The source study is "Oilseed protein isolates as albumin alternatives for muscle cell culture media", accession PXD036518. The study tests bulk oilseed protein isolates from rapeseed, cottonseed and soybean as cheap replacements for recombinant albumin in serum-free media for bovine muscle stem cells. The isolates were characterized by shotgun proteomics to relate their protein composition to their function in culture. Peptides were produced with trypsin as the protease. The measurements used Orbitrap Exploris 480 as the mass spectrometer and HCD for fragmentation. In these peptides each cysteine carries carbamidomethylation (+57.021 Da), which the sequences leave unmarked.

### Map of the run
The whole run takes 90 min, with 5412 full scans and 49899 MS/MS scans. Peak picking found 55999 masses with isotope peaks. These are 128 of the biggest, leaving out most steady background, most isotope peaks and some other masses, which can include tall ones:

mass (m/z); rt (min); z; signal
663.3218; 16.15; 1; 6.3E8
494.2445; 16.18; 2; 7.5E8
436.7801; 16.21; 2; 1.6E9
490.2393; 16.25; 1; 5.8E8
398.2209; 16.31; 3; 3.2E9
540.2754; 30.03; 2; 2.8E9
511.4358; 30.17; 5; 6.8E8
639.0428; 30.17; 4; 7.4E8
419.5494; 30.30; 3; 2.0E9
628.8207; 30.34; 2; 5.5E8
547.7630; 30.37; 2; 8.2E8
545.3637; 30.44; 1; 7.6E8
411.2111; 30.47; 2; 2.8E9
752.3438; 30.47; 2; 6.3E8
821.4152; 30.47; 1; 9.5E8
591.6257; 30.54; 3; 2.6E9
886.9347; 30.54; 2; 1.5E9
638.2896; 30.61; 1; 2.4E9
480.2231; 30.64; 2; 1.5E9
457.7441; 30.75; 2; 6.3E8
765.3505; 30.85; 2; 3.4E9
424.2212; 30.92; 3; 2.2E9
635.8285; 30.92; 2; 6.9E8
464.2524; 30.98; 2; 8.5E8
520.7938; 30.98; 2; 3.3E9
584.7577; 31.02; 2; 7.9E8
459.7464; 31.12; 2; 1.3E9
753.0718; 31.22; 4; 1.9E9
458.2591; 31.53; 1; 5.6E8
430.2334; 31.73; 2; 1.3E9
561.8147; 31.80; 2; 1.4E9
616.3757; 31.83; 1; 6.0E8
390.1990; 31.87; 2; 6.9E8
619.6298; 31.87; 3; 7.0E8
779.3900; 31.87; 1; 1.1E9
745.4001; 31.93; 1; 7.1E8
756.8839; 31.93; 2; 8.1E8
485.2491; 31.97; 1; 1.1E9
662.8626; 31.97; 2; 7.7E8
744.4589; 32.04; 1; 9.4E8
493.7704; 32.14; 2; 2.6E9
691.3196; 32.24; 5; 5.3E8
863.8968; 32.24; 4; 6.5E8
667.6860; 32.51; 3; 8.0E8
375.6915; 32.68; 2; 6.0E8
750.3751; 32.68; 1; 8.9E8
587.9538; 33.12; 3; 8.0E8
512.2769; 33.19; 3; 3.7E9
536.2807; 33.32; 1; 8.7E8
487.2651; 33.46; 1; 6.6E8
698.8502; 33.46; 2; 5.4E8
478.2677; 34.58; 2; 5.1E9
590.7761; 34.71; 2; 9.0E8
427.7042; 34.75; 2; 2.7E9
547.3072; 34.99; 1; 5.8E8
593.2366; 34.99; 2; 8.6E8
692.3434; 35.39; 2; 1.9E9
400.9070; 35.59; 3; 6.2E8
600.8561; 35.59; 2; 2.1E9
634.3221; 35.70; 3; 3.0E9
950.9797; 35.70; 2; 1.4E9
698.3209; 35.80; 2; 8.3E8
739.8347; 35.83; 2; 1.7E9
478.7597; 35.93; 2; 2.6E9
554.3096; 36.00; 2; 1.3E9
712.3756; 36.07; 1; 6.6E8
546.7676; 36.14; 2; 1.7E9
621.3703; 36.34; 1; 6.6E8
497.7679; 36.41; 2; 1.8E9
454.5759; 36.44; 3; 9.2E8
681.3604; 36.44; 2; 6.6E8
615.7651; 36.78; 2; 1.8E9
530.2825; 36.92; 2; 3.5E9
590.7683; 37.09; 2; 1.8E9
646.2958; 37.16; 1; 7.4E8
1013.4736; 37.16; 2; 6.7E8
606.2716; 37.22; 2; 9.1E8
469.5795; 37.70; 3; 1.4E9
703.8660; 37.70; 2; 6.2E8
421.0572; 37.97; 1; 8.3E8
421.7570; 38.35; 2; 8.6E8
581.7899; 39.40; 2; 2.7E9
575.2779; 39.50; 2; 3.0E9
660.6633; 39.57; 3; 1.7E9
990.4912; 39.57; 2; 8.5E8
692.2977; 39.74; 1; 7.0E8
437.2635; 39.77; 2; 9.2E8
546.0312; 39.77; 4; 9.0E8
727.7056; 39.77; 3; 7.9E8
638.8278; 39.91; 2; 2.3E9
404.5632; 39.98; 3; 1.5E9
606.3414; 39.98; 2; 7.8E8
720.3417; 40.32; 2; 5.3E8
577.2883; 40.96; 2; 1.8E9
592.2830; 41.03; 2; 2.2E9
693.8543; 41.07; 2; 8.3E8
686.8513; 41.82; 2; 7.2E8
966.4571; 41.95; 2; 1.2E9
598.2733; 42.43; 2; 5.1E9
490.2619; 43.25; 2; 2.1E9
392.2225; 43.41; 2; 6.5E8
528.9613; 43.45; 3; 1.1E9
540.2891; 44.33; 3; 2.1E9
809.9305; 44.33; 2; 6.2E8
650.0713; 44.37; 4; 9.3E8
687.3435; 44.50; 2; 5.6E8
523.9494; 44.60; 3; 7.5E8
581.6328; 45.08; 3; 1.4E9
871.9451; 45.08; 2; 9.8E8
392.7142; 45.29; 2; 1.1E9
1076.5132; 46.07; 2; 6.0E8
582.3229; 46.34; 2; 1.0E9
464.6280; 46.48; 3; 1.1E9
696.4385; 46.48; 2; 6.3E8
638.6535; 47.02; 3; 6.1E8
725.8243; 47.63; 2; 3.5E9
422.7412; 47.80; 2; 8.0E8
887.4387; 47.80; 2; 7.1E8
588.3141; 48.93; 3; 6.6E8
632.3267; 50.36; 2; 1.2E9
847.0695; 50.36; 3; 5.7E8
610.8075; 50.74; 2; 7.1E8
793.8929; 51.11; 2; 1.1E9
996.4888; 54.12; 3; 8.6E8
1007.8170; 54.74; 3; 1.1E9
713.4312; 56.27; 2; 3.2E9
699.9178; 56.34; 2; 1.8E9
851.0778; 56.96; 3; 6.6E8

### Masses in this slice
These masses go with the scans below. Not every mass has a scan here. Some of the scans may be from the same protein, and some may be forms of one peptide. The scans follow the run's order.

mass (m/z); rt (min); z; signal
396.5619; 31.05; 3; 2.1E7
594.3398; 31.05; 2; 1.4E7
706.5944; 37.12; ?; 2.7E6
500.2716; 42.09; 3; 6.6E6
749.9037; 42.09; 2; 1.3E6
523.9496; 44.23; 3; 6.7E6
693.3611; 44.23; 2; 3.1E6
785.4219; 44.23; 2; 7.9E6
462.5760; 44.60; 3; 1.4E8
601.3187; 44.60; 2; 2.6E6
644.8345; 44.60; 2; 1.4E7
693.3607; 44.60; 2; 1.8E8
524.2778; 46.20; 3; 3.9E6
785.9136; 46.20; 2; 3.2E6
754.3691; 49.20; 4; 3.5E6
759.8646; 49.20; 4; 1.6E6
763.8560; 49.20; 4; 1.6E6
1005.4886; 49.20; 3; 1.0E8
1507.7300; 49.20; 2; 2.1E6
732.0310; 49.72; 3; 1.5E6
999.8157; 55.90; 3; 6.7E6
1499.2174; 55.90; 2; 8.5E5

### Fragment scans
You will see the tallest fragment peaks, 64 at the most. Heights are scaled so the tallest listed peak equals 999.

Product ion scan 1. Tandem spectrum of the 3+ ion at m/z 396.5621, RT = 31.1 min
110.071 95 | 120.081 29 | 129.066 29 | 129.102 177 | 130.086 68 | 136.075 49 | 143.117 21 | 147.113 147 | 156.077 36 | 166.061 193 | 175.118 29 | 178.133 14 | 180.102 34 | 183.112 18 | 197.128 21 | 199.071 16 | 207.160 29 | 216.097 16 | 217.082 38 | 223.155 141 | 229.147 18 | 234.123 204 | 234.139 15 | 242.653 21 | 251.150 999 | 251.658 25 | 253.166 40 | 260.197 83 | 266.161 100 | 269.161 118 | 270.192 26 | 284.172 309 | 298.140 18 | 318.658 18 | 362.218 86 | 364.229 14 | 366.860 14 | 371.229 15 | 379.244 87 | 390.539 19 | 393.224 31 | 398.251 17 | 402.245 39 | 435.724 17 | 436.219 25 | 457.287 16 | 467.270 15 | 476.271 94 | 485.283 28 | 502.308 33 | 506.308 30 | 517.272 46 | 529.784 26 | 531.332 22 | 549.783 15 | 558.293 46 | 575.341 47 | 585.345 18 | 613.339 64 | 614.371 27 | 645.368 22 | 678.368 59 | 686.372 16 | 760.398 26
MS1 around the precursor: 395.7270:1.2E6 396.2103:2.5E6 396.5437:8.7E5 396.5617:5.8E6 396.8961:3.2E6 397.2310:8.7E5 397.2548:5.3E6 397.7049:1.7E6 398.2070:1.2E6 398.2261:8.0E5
Fragment matches:
mz,ion
129.102,y1-H2O
130.086,y1-NH3
147.113,y1
234.139,b4-H2O++
253.166,b2-NH3
260.197,y2
270.192,b2
371.229,y3-H2O
398.251,b3
457.287,a4
467.270,b4-H2O
476.271,y4
485.283,b4
575.341,y5
585.345,a5
613.339,b5
686.372,y6-NH3
Possible peptides: {"LRQSQVSELK": "firm, 99%"}
From: Glycinin G4 (GY4, P02858)

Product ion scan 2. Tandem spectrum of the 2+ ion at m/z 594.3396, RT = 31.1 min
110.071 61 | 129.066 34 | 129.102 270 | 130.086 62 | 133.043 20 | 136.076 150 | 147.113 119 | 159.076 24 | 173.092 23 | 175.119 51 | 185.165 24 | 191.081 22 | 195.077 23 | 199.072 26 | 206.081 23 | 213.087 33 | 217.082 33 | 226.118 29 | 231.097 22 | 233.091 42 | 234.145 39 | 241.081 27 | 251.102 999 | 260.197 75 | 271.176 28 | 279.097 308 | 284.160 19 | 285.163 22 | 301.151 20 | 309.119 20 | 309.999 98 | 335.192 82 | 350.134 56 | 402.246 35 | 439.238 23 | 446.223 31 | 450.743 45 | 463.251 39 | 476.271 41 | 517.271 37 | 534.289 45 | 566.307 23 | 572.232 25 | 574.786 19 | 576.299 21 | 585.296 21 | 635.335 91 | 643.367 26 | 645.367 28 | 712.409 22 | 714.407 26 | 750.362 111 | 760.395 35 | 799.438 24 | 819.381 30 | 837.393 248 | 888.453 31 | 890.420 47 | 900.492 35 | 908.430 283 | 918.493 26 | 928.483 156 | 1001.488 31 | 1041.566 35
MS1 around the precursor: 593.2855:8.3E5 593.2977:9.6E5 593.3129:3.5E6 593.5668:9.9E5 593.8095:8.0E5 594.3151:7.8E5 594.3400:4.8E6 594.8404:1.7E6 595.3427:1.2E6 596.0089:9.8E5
Same neutral mass as scan 1, in a different charge state and at about the same time. The peaks in common include that scan's y1, y2 and y4.
Fragment matches:
mz,ion
129.102,y1-H2O
130.086,y1-NH3
147.113,y1
260.197,y2
450.743,y8-H2O++
476.271,y4
712.409,b6
799.438,b7
900.492,a8
918.493,y8
928.483,b8
1041.566,b9
Possible peptides: {"LRQSQVSELK": "fair, 80%"}
From: Glycinin G4 (GY4, P02858), if the peptide is right

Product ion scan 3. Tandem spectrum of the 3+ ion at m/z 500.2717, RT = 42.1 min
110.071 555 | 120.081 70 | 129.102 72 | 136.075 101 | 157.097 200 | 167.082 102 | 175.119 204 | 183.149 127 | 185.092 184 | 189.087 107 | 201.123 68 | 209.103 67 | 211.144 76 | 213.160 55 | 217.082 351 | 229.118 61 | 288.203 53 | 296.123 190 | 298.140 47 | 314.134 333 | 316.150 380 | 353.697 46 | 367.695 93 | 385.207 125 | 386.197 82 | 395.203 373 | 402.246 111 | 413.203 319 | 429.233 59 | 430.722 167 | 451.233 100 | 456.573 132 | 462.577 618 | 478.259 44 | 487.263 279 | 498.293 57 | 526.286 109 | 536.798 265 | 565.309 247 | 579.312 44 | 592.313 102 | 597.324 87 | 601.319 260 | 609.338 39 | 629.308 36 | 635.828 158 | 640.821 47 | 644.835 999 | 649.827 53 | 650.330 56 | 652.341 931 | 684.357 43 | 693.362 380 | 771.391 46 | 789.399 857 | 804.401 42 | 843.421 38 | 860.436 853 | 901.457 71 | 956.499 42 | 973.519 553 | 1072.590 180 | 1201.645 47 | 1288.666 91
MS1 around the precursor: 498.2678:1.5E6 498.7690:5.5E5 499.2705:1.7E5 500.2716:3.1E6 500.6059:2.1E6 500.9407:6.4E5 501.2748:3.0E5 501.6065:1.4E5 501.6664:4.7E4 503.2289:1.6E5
Fragment matches:
mz,ion
110.071,Imm-H
136.075,Imm-Y
157.097,internal-PS-CO
167.082,internal-PS-H2O
175.119,y1
183.149,a2
185.092,internal-PS
189.087,internal-SE-CO
201.123,internal-EV-CO
209.103,internal-AH
211.144,b2
213.160,internal-VL
217.082,internal-SE
229.118,internal-EV
288.203,y2
296.123,internal-PSE-H2O
298.140,internal-SEV-H2O
314.134,internal-PSE
316.150,internal-SEV
386.197,y6-H2O++
395.203,y6++
402.246,y3
413.203,internal-PSEV
429.233,internal-SEVL
430.722,y7++
462.577,y12+++
478.259,y8-H2O++
487.263,y8++
498.293,a5
526.286,b5
536.798,y9++
565.309,y4
592.313,y10-H2O++
597.324,internal-PSEVLA
601.319,y10++
635.828,y11-H2O++
644.835,y11++
652.341,y5
684.357,y12-H2O++
693.362,y12++
771.391,y6-H2O
789.399,y6
860.436,y7
956.499,y8-NH3
973.519,y8
1072.590,y9
1288.666,y11
Possible peptides: {"IPSEVLAHSYNLR": "firm, 99%"}
From: Glycinin G4 (GY4, P02858)

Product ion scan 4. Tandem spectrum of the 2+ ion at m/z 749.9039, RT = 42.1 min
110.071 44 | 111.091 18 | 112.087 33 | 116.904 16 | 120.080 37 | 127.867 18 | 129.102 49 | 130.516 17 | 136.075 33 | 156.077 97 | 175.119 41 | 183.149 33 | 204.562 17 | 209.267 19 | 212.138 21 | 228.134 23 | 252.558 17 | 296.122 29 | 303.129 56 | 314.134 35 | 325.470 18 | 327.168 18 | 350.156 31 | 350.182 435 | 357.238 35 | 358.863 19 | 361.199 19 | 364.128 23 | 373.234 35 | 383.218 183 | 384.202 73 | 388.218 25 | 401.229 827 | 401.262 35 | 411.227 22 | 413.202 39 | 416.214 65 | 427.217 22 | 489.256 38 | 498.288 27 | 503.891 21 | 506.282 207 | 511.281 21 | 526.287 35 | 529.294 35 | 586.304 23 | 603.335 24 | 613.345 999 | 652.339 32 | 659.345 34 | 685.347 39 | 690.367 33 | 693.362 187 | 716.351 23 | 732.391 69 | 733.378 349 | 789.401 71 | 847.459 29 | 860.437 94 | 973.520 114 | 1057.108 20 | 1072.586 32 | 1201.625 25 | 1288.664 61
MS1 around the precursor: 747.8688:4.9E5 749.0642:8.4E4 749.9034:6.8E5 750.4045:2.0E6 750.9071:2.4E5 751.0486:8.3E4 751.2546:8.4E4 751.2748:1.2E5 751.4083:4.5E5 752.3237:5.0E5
The same neutral mass as scan 3, in a different charge state and at about the same time. Shared peaks include that scan's y1, y5, y6, y7, y8, y9, y11 and y12++.
Fragment matches:
mz,ion
110.071,Imm-H
112.087,Imm-R-NH3
136.075,Imm-Y
175.119,y1
183.149,a2
427.217,b4
498.288,a5
526.287,b5
652.339,y5
693.362,y12++
789.401,y6
847.459,b8
860.437,y7
973.520,y8
1072.586,y9
1201.625,y10
1288.664,y11
Possible peptides: {"IPSEVLAHSYNLR": "firm, 99%"}
From: Glycinin G4 (GY4, P02858)

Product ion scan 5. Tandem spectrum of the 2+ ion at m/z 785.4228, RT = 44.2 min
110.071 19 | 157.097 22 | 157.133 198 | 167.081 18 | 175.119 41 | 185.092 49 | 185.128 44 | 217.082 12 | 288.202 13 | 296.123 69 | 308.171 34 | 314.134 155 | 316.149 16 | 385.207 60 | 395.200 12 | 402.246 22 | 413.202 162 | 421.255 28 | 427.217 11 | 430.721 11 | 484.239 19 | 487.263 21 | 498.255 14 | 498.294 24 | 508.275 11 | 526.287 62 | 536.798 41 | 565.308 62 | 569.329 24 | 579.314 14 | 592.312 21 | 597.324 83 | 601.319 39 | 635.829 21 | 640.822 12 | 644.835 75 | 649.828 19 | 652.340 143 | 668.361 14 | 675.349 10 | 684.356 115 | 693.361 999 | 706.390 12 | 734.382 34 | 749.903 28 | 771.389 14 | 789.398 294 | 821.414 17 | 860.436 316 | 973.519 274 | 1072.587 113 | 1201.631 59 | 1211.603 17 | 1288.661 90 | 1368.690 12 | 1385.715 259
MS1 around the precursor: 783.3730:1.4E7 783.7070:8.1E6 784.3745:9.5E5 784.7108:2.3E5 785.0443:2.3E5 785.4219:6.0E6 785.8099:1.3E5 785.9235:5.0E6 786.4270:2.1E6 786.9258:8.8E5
Compared with scan 3, this peptide measures about 71.04 Da heavier. The peaks in common include that scan's y8, y8++, y9, y9++, y10++, y11, y11++ and y12++. Moved by the same mass: scan 3's b5 to 597.324 (b6 here).
Fragment matches:
mz,ion
110.071,Imm-H
157.097,internal-PS-CO
157.133,a2
167.081,internal-PS-H2O
175.119,y1
185.092,internal-PS
185.128,b2
217.082,internal-SE
288.202,y2
296.123,internal-PSE-H2O
314.134,internal-PSE
316.149,internal-SEV
402.246,y3
413.202,internal-PSEV
421.255,internal-VLAH
427.217,internal-IPSE
430.721,y7++
487.263,y8++
498.255,b5
526.287,internal-PSEVL
536.798,y9++
565.308,y4
569.329,a6
579.314,b6-H2O
592.312,y10-H2O++
597.324,b6
601.319,y10++
635.829,y11-H2O++
644.835,y11++
652.340,y5
684.356,y12-H2O++
693.361,y12++
749.903,y13++
771.389,y6-H2O
789.398,y6
860.436,y7
973.519,y8
1072.587,y9
1201.631,y10
1288.661,y11
1368.690,y12-NH3
1385.715,y12
Possible peptides: {"AIPSEVLAHSYNLR": "firm, 99%"}
From: Glycinin G4 (GY4, P02858)

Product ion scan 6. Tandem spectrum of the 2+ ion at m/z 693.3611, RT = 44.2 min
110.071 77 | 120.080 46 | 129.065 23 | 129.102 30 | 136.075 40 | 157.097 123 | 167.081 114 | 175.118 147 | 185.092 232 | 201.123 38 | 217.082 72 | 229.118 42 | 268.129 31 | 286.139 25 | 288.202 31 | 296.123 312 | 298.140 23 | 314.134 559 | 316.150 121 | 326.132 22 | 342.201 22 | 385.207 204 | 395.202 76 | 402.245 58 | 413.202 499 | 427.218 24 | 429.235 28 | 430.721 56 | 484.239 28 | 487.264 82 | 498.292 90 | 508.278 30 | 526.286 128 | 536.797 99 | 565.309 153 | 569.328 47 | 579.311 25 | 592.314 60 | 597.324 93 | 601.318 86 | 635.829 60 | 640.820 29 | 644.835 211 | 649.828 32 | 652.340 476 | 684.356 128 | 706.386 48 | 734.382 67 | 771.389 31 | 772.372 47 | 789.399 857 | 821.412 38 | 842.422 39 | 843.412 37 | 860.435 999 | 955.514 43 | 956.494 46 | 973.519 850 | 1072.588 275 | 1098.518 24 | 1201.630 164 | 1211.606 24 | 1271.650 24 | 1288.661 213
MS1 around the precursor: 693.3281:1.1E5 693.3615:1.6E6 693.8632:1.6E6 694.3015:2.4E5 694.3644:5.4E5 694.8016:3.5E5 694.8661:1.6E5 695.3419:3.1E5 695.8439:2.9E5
Against scan 4, this peptide measures about 113.09 Da lighter. Shared peaks include that scan's y1, y5, y6, y7, y8, y9, y10 and y11. Shifted by that mass: scan 4's b4 to 314.134 (b3 here), b5 to 413.202 (b4 here), b8 to 734.382 (b7 here).
Fragment matches:
mz,ion
110.071,Imm-H
136.075,Imm-Y
157.097,a2
167.081,b2-H2O
175.118,y1
185.092,b2
201.123,internal-EV-CO
217.082,internal-SE
229.118,internal-EV
286.139,a3
288.202,y2
296.123,b3-H2O
298.140,internal-SEV-H2O
314.134,b3
316.150,internal-SEV
342.201,internal-EVL
385.207,a4
395.202,y6++
402.245,y3
413.202,b4
429.235,internal-SEVL
430.721,y7++
487.264,y8++
498.292,a5
508.278,b5-H2O
526.286,b5
536.797,y9++
565.309,y4
569.328,a6
579.311,b6-H2O
592.314,y10-H2O++
597.324,b6
601.318,y10++
635.829,y11-H2O++
644.835,y11++
652.340,y5
684.356,precursor-H2O++
706.386,a7
734.382,b7
771.389,y6-H2O
772.372,y6-NH3
789.399,y6
821.412,b8
842.422,y7-H2O
843.412,y7-NH3
860.435,y7
955.514,y8-H2O
956.494,y8-NH3
973.519,y8
1072.588,y9
1098.518,b10
1201.630,y10
1211.606,b11
1288.661,y11
Possible peptides: {"PSEVLAHSYNLR": "firm, 99%"}
From: Glycinin G4 (GY4, P02858)

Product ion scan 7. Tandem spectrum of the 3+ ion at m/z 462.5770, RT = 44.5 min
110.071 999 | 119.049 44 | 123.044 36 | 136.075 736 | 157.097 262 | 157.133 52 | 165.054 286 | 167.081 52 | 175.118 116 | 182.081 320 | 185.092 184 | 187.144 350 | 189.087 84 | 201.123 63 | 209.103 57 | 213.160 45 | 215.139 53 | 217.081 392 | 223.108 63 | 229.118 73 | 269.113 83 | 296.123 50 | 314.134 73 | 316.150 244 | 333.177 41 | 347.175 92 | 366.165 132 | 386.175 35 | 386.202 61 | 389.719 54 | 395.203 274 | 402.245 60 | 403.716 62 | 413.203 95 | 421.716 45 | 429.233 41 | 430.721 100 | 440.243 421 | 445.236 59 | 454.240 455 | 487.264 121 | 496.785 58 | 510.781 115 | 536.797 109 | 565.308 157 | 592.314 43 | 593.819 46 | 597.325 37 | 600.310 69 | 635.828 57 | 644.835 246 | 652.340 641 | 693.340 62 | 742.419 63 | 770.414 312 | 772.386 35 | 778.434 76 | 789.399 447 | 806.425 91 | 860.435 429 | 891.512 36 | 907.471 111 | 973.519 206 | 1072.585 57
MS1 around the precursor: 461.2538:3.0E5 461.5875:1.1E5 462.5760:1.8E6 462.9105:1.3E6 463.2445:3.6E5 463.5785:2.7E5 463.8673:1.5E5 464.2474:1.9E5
Same neutral mass as scan 6, in a different charge state and at about the same time. Recurring here: that scan's y6++, y7, y7++, y8, y8++, y9, y9++ and y11++.
Fragment matches:
mz,ion
110.071,Imm-H
136.075,Imm-Y
157.097,a2
167.081,b2-H2O
175.118,y1
185.092,b2
189.087,internal-SE-CO
201.123,internal-EV-CO
209.103,internal-AH
213.160,internal-VL
217.081,internal-SE
229.118,internal-EV
296.123,b3-H2O
314.134,b3
316.150,internal-SEV
386.202,y6-H2O++
395.203,y6++
402.245,y3
413.203,b4
421.716,y7-H2O++
429.233,internal-SEVL
430.721,y7++
487.264,y8++
536.797,y9++
565.308,y4
592.314,y10-H2O++
597.325,b6
635.828,y11-H2O++
644.835,y11++
652.340,y5
789.399,y6
860.435,y7
973.519,y8
1072.585,y9
Possible peptides: {"PSEVLAHSYNLR": "firm, 99%"}
From: Glycinin G4 (GY4, P02858)

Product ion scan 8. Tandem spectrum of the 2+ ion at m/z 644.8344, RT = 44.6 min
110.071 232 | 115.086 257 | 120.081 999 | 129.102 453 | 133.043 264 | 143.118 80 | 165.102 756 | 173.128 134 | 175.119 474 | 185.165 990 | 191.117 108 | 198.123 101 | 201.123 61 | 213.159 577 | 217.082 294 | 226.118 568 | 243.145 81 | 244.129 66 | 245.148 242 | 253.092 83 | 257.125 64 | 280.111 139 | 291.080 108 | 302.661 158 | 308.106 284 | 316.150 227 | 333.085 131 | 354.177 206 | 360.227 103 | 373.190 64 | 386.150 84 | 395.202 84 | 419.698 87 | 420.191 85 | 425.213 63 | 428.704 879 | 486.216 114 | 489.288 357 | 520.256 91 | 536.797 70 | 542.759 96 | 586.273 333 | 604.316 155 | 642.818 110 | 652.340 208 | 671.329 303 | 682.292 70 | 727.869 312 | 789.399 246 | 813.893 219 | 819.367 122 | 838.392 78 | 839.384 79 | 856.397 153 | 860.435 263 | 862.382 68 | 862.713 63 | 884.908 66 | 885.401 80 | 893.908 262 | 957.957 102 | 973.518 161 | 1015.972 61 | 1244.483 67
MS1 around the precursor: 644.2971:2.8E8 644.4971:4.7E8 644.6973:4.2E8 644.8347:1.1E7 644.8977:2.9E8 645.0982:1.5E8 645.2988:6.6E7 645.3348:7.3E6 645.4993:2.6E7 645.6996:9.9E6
Compared with scan 6, the neutral mass is about 97.05 Da lighter. Shared peaks include that scan's y1, y5, y6, y6++, y7, y8 and y9++. Moved by the same mass: that scan's b3 to 217.082 (b2 here), b4 to 316.150 (b3 here).
Fragment matches:
mz,ion
110.071,Imm-H
175.119,y1
217.082,b2
316.150,b3
395.202,y6++
536.797,y9++
652.340,y5
789.399,y6
860.435,y7
973.518,y8
Possible peptides: {"SEVLAHSYNLR": "firm, 99%"}
From: Glycinin G4 (GY4, P02858)

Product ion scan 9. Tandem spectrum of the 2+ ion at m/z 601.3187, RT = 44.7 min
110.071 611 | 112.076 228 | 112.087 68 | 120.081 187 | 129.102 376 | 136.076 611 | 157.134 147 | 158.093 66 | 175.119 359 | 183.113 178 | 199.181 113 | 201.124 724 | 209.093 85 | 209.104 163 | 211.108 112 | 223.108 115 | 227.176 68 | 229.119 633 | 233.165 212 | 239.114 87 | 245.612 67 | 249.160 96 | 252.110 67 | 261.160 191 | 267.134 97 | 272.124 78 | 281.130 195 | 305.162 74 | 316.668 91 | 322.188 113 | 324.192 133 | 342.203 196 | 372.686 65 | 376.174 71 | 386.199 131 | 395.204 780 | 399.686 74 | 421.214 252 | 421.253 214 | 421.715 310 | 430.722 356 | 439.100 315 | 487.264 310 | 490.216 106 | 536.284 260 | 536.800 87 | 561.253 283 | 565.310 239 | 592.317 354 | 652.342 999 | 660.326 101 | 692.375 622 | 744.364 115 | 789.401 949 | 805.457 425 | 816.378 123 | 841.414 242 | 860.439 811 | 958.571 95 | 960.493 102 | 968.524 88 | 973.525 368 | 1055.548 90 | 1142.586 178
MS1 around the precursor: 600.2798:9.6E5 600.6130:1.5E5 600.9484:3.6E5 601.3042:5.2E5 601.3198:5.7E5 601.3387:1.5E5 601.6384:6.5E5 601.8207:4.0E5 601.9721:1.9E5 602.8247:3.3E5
Compared with scan 8, the neutral mass is about 87.03 Da lighter. The two peak together, so the shorter may have broken off the longer in the ion source. Recurring here: scan 8's y1, y5, y6, y6++, y7, y8 and y9++. Moved by the same mass: scan 8's b3 to 229.119 (b2 here).
Fragment matches:
mz,ion
110.071,Imm-H
112.087,Imm-R-NH3
136.076,Imm-Y
158.093,y1-NH3
175.119,y1
201.124,a2
209.104,internal-AH
211.108,b2-H2O
229.119,b2
322.188,internal-LAH
324.192,b3-H2O
342.203,b3
386.199,y6-H2O++
395.204,y6++
421.715,y7-H2O++
430.722,y7++
487.264,y8++
536.800,y9++
565.310,y4
592.317,precursor-H2O++
652.342,y5
789.401,y6
860.439,y7
973.525,y8
Possible peptides: {"EVLAHSYNLR": "firm, 99%"}
From: Glycinin G4 (GY4, P02858)

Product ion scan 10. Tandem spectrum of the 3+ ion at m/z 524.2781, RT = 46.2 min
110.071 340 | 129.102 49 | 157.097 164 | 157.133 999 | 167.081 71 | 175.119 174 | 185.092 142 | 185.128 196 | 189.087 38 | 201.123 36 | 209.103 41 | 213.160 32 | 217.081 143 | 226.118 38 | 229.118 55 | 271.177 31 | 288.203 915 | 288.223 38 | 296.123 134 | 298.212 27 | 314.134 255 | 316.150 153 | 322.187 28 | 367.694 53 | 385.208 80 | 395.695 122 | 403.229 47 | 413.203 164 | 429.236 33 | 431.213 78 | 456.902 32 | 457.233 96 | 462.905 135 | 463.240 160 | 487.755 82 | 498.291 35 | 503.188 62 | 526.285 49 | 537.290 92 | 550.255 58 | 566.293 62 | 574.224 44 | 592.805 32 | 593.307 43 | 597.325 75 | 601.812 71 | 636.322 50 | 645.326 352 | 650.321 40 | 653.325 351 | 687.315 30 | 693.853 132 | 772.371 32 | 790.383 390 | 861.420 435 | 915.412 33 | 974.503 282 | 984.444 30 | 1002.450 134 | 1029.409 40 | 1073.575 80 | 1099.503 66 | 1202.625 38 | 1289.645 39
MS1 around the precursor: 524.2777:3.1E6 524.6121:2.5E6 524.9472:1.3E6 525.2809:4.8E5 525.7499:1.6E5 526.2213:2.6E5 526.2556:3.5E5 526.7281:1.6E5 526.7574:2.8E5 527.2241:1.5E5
Compared with scan 5, this peptide measures about 0.98 Da heavier. Shared peaks include scan 5's b2, b6, y1 and y2. Shifted by that mass: that scan's y3 to 403.229, y4 to 566.293, y5 to 653.325, y6 to 790.383, y7 to 861.420.
Fragment matches:
mz,ion
110.071,Imm-H
157.097,internal-PS-CO
157.133,a2
167.081,internal-PS-H2O
175.119,y1
185.092,internal-PS
185.128,b2
189.087,internal-SE-CO
201.123,internal-EV-CO
209.103,internal-AH
213.160,internal-VL
217.081,internal-SE
229.118,internal-EV
271.177,y2-NH3
288.203,y2
296.123,internal-PSE-H2O
314.134,internal-PSE
316.150,internal-SEV
322.187,internal-LAH
395.695,y6++
403.229,y3
413.203,internal-PSEV
429.236,internal-SEVL
431.213,y7++
462.905,y12+++
463.240,y12+++ M+1
487.755,y8++
503.188,internal-HSYN(deam)
526.285,internal-PSEVL
537.290,y9++
566.293,y4
592.805,y10-H2O++
593.307,y10-H2O++ M+1
597.325,b6
601.812,y10++
636.322,y11-H2O++
645.326,y11++
653.325,y5
693.853,y12++
772.371,y6-H2O
790.383,y6
861.420,y7
974.503,y8
1073.575,y9
1289.645,y11
Possible peptides: {"AIPSEVLAHSYN(deam)LR": "firm, 99%"}
From: Glycinin G4 (GY4, P02858)

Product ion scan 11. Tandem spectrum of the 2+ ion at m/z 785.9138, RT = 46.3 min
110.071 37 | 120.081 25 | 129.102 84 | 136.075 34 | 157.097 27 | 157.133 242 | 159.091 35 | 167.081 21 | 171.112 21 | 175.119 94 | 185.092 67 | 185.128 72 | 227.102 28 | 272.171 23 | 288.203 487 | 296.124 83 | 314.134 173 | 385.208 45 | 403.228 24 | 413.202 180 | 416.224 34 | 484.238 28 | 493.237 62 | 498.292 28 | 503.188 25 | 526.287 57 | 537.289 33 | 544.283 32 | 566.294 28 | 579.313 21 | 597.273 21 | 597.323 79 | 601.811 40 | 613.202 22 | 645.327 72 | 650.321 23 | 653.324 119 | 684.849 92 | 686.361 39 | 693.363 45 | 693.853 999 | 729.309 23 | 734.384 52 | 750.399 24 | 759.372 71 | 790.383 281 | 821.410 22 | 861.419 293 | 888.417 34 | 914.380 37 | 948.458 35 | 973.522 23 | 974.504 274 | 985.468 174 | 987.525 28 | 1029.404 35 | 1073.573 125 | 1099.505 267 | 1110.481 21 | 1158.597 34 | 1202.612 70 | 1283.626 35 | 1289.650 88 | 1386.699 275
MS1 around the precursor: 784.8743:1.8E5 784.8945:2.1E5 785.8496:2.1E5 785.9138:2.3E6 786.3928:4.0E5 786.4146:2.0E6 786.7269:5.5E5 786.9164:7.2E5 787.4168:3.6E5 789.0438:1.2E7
The same neutral mass as scan 10, at another charge and at about the same time. The peaks in common include that scan's y7, y8, y9, y9++, y10++, y11, y11++ and y12++.
Fragment matches:
mz,ion
110.071,Imm-H
136.075,Imm-Y
157.097,internal-PS-CO
157.133,a2
167.081,internal-PS-H2O
175.119,y1
185.092,internal-PS
185.128,b2
288.203,y2
296.124,internal-PSE-H2O
314.134,internal-PSE
403.228,y3
413.202,internal-PSEV
503.188,internal-HSYN(deam)
526.287,internal-PSEVL
537.289,y9++
566.294,y4
579.313,b6-H2O
597.323,b6
601.811,y10++
645.327,y11++
653.324,y5
684.849,y12-H2O++
693.853,y12++
750.399,y13++
790.383,y6
861.419,y7
974.504,y8
987.525,b10-H2O
1073.573,y9
1202.612,y10
1283.626,b12
1289.650,y11
1386.699,y12
Possible peptides: {"AIPSEVLAHSYN(deam)LR": "firm, 99%"}
From: Glycinin G4 (GY4, P02858)

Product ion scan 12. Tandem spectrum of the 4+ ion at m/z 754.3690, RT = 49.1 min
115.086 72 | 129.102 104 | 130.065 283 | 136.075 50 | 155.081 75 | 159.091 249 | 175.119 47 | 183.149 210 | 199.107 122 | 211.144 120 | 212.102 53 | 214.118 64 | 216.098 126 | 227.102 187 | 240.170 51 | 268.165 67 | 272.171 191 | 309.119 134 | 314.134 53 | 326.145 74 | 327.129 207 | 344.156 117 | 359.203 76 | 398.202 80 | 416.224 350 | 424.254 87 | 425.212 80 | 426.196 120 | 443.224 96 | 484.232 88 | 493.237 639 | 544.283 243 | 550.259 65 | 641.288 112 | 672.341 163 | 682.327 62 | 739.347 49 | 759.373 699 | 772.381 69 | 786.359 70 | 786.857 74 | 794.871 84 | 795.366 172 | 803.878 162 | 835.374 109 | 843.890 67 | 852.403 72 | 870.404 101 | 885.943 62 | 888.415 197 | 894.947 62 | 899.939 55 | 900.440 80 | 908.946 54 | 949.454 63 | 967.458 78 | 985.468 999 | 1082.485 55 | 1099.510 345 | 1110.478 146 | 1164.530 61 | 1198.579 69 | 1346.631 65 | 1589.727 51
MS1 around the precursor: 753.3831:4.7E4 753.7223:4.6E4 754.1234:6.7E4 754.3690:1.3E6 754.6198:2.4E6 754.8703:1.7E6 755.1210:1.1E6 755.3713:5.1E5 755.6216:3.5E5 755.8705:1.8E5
Fragment matches:
mz,ion
136.075,Imm-Y
155.081,internal-GP
159.091,Imm-W
175.119,y1
183.149,internal-PL-CO
199.107,internal-PE-CO
211.144,internal-PL
212.102,internal-NP
214.118,internal-VN
216.098,b2
227.102,internal-PE
268.165,internal-GPL
272.171,y2
314.134,internal-PES
326.145,b3-H2O
327.129,b3-NH3
344.156,b3
359.203,y3
416.224,y4
424.254,internal-PLVN
425.212,b4-H2O
426.196,b4-NH3
443.224,b4
484.232,y9-H2O++
493.237,y9++
544.283,y5
550.259,y10++
641.288,b6-H2O
672.341,y6
682.327,b12++
759.373,y7
772.381,b7
794.871,b14-H2O++
795.366,b14-NH3++
803.878,b14++
843.890,b15-NH3++
852.403,b15++
870.404,y8-H2O
888.415,y8
899.939,b16-H2O++
900.440,b16-NH3++
908.946,b16++
967.458,y9-H2O
985.468,y9
1082.485,y10-NH3
1099.510,y10
1198.579,y11
1346.631,b12-NH3
1589.727,b14-NH3
Possible peptides: {"QSQVSELKYEGNWGPLVNPESQQGSPR": "firm, 99%"}
From: Glycinin G4 (GY4, P02858)

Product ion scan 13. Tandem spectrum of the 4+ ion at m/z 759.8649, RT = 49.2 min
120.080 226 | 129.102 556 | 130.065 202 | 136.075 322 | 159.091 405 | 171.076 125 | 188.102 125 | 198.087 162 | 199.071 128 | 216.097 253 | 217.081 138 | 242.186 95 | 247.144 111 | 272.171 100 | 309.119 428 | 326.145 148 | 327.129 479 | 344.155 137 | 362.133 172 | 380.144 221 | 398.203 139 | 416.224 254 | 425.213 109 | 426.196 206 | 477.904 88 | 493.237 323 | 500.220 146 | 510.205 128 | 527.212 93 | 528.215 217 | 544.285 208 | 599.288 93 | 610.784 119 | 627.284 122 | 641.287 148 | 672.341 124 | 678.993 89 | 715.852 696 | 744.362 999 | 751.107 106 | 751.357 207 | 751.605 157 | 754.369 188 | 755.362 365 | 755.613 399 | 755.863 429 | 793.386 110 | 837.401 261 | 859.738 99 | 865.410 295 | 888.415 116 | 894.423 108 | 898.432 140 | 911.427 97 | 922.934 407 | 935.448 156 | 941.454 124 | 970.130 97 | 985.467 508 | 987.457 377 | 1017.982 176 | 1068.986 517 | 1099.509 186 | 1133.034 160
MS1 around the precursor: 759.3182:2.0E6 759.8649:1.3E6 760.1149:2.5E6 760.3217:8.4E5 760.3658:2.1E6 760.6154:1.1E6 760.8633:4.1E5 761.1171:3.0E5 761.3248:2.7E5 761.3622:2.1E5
Fragment matches: -
Possible peptides: unknown

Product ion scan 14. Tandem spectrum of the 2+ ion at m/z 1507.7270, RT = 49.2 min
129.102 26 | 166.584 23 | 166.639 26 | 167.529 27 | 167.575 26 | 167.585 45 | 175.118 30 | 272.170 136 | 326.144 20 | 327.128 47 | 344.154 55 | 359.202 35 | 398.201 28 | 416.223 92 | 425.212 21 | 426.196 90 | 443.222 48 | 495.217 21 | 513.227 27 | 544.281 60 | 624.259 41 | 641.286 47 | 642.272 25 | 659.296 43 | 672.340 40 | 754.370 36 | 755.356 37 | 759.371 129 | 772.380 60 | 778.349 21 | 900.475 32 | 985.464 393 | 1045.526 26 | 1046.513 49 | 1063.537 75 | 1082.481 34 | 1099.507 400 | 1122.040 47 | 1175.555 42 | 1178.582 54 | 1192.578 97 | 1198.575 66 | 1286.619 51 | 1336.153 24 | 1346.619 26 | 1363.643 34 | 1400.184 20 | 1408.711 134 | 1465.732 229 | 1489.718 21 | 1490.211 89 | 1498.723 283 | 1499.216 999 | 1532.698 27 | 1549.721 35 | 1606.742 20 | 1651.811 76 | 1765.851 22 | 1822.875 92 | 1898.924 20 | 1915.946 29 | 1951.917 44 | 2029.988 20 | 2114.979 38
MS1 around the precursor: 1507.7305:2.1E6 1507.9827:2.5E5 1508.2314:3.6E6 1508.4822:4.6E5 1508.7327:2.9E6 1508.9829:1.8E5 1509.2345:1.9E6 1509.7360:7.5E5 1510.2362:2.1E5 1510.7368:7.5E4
The same neutral mass as scan 12, in a different charge state and at about the same time. The peaks in common include scan 12's y3, y4, y5, y6, y7, y9, y10 and y11.
Fragment matches:
mz,ion
175.118,y1
272.170,y2
326.144,b3-H2O
327.128,b3-NH3
344.154,b3
359.202,y3
416.223,y4
425.212,b4-H2O
426.196,b4-NH3
443.222,b4
513.227,b5-NH3
544.281,y5
641.286,b6-H2O
642.272,b6-NH3
659.296,b6
672.340,y6
754.370,b7-H2O
755.356,b7-NH3
759.371,y7
772.380,b7
900.475,b8
985.464,y9
1045.526,b9-H2O
1046.513,b9-NH3
1063.537,b9
1082.481,y10-NH3
1099.507,y10
1122.040,y20++
1175.555,b10-NH3
1178.582,y21++
1192.578,b10
1198.575,y11
1286.619,y23++
1336.153,y24++
1346.619,b12-NH3
1363.643,b12
1400.184,y25++
1408.711,y13
1465.732,y14
1498.723,precursor-H2O++
1499.216,precursor-NH3++
1532.698,b13-NH3
1549.721,b13
1606.742,b14
1651.811,y15
1765.851,y16
1822.875,y17
1898.924,b17-NH3
1915.946,b17
1951.917,y18
2029.988,b18
2114.979,y19
Possible peptides: {"QSQVSELKYEGNWGPLVNPESQQGSPR": "firm, 99%"}
From: Glycinin G4 (GY4, P02858)

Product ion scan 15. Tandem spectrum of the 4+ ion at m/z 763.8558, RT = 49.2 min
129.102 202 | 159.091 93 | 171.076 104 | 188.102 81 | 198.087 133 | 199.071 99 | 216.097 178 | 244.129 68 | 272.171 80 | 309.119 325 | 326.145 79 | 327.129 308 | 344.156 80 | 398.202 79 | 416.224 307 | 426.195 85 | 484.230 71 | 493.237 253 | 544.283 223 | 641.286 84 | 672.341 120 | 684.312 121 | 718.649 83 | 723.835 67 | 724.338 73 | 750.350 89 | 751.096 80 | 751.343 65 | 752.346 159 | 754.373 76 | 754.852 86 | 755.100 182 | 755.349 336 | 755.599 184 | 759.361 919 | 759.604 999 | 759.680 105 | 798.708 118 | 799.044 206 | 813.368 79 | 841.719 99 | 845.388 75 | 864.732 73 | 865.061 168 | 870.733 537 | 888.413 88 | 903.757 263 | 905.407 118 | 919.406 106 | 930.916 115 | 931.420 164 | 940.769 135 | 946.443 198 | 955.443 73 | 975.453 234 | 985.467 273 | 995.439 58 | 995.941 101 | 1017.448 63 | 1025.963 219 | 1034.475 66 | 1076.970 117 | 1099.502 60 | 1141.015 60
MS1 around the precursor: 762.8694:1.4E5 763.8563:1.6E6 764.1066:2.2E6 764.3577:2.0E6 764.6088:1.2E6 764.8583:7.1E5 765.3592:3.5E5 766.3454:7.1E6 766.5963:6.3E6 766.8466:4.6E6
Fragment matches: -
Possible peptides: none found

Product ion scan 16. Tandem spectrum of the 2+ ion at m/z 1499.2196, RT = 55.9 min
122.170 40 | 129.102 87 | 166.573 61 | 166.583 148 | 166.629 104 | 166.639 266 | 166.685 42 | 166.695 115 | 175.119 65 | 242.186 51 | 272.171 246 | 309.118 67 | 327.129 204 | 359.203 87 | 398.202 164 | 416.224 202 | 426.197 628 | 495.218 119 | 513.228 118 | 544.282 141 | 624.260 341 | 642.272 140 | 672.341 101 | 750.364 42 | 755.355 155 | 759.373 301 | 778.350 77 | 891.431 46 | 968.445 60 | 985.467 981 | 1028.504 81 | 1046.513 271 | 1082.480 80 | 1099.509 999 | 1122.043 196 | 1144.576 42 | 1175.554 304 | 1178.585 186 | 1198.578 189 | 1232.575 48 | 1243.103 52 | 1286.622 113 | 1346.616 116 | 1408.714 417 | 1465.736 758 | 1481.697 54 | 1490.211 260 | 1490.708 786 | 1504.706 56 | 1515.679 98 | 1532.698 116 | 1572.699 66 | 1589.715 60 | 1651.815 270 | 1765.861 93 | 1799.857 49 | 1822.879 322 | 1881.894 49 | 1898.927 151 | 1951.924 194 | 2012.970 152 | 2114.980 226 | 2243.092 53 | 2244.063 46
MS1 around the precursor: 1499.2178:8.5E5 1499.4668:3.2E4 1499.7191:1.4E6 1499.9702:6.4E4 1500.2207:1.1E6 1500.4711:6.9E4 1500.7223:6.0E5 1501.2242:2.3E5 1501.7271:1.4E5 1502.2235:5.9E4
Relative to scan 14, the neutral mass is about 17.01 Da lighter. The peaks in common include scan 14's y15, y16, y17, y18, y19, y20++, y21++ and y23++. Shifted by that mass: scan 14's b4 to 426.197, b6 to 642.272, b7 to 755.355, b9 to 1046.513, b10 to 1175.554.
Fragment matches:
mz,ion
175.119,y1
242.186,internal-LK
272.171,y2
309.118,b3-H2O
327.129,b3
359.203,y3
398.202,a4
416.224,y4
426.197,b4
495.218,b5-H2O
513.228,b5
544.282,y5
624.260,b6-H2O
642.272,b6
672.341,y6
755.355,b7
759.373,y7
891.431,b16-H2O++
968.445,y9-NH3
985.467,y9
1028.504,b9-H2O
1046.513,b9
1082.480,y10-NH3
1099.509,y10
1122.043,y20++
1175.554,b10
1178.585,y21++
1198.578,y11
1232.575,b11
1243.103,y22++
1286.622,y23++
1346.616,b12
1408.714,y13
1465.736,y14
1490.211,precursor-H2O++
1490.708,precursor-NH3++
1504.706,a13
1515.679,b13-NH3
1532.698,b13
1572.699,b14-NH3
1589.715,b14
1651.815,y15
1765.861,y16
1799.857,b16
1822.879,y17
1881.894,b17-NH3
1898.927,b17
1951.924,y18
2012.970,b18
2114.980,y19
2243.092,y20
Possible peptides: {"(pyro)-QSQVSELKYEGNWGPLVNPESQQGSPR": "firm, 99%"}
From: Glycinin G4 (GY4, P02858)

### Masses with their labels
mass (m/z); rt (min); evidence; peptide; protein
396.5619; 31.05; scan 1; LRQSQVSELK; GY4
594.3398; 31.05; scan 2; LRQSQVSELK (uncertain); GY4, if the peptide is right
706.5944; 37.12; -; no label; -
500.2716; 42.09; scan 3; IPSEVLAHSYNLR; GY4
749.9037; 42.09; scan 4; IPSEVLAHSYNLR; GY4
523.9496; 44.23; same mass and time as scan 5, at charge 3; AIPSEVLAHSYNLR; GY4
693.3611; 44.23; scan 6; PSEVLAHSYNLR; GY4
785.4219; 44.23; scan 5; AIPSEVLAHSYNLR; GY4
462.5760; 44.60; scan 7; PSEVLAHSYNLR; GY4
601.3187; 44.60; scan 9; EVLAHSYNLR; GY4
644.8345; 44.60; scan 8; SEVLAHSYNLR; GY4
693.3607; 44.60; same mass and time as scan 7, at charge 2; PSEVLAHSYNLR; GY4
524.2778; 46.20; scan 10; AIPSEVLAHSYN(deam)LR; GY4
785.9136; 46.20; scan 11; AIPSEVLAHSYN(deam)LR; GY4
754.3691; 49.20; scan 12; QSQVSELKYEGNWGPLVNPESQQGSPR; GY4
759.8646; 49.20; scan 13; no label; -
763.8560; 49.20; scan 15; no label; -
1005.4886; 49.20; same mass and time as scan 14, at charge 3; QSQVSELKYEGNWGPLVNPESQQGSPR; GY4
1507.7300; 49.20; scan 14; QSQVSELKYEGNWGPLVNPESQQGSPR; GY4
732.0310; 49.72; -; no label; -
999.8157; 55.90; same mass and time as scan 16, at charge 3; (pyro)-QSQVSELKYEGNWGPLVNPESQQGSPR; GY4
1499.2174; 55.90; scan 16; (pyro)-QSQVSELKYEGNWGPLVNPESQQGSPR; GY4

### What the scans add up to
- Scans 1, 3, 4, 5, 6, 7, 8, 9, 10, 11, 12, 14 and 16: 7 peptides of Glycinin G4 (GY4, P02858). These scans cover residues 519-559 of its 563 residues. Scan 2 may belong here too.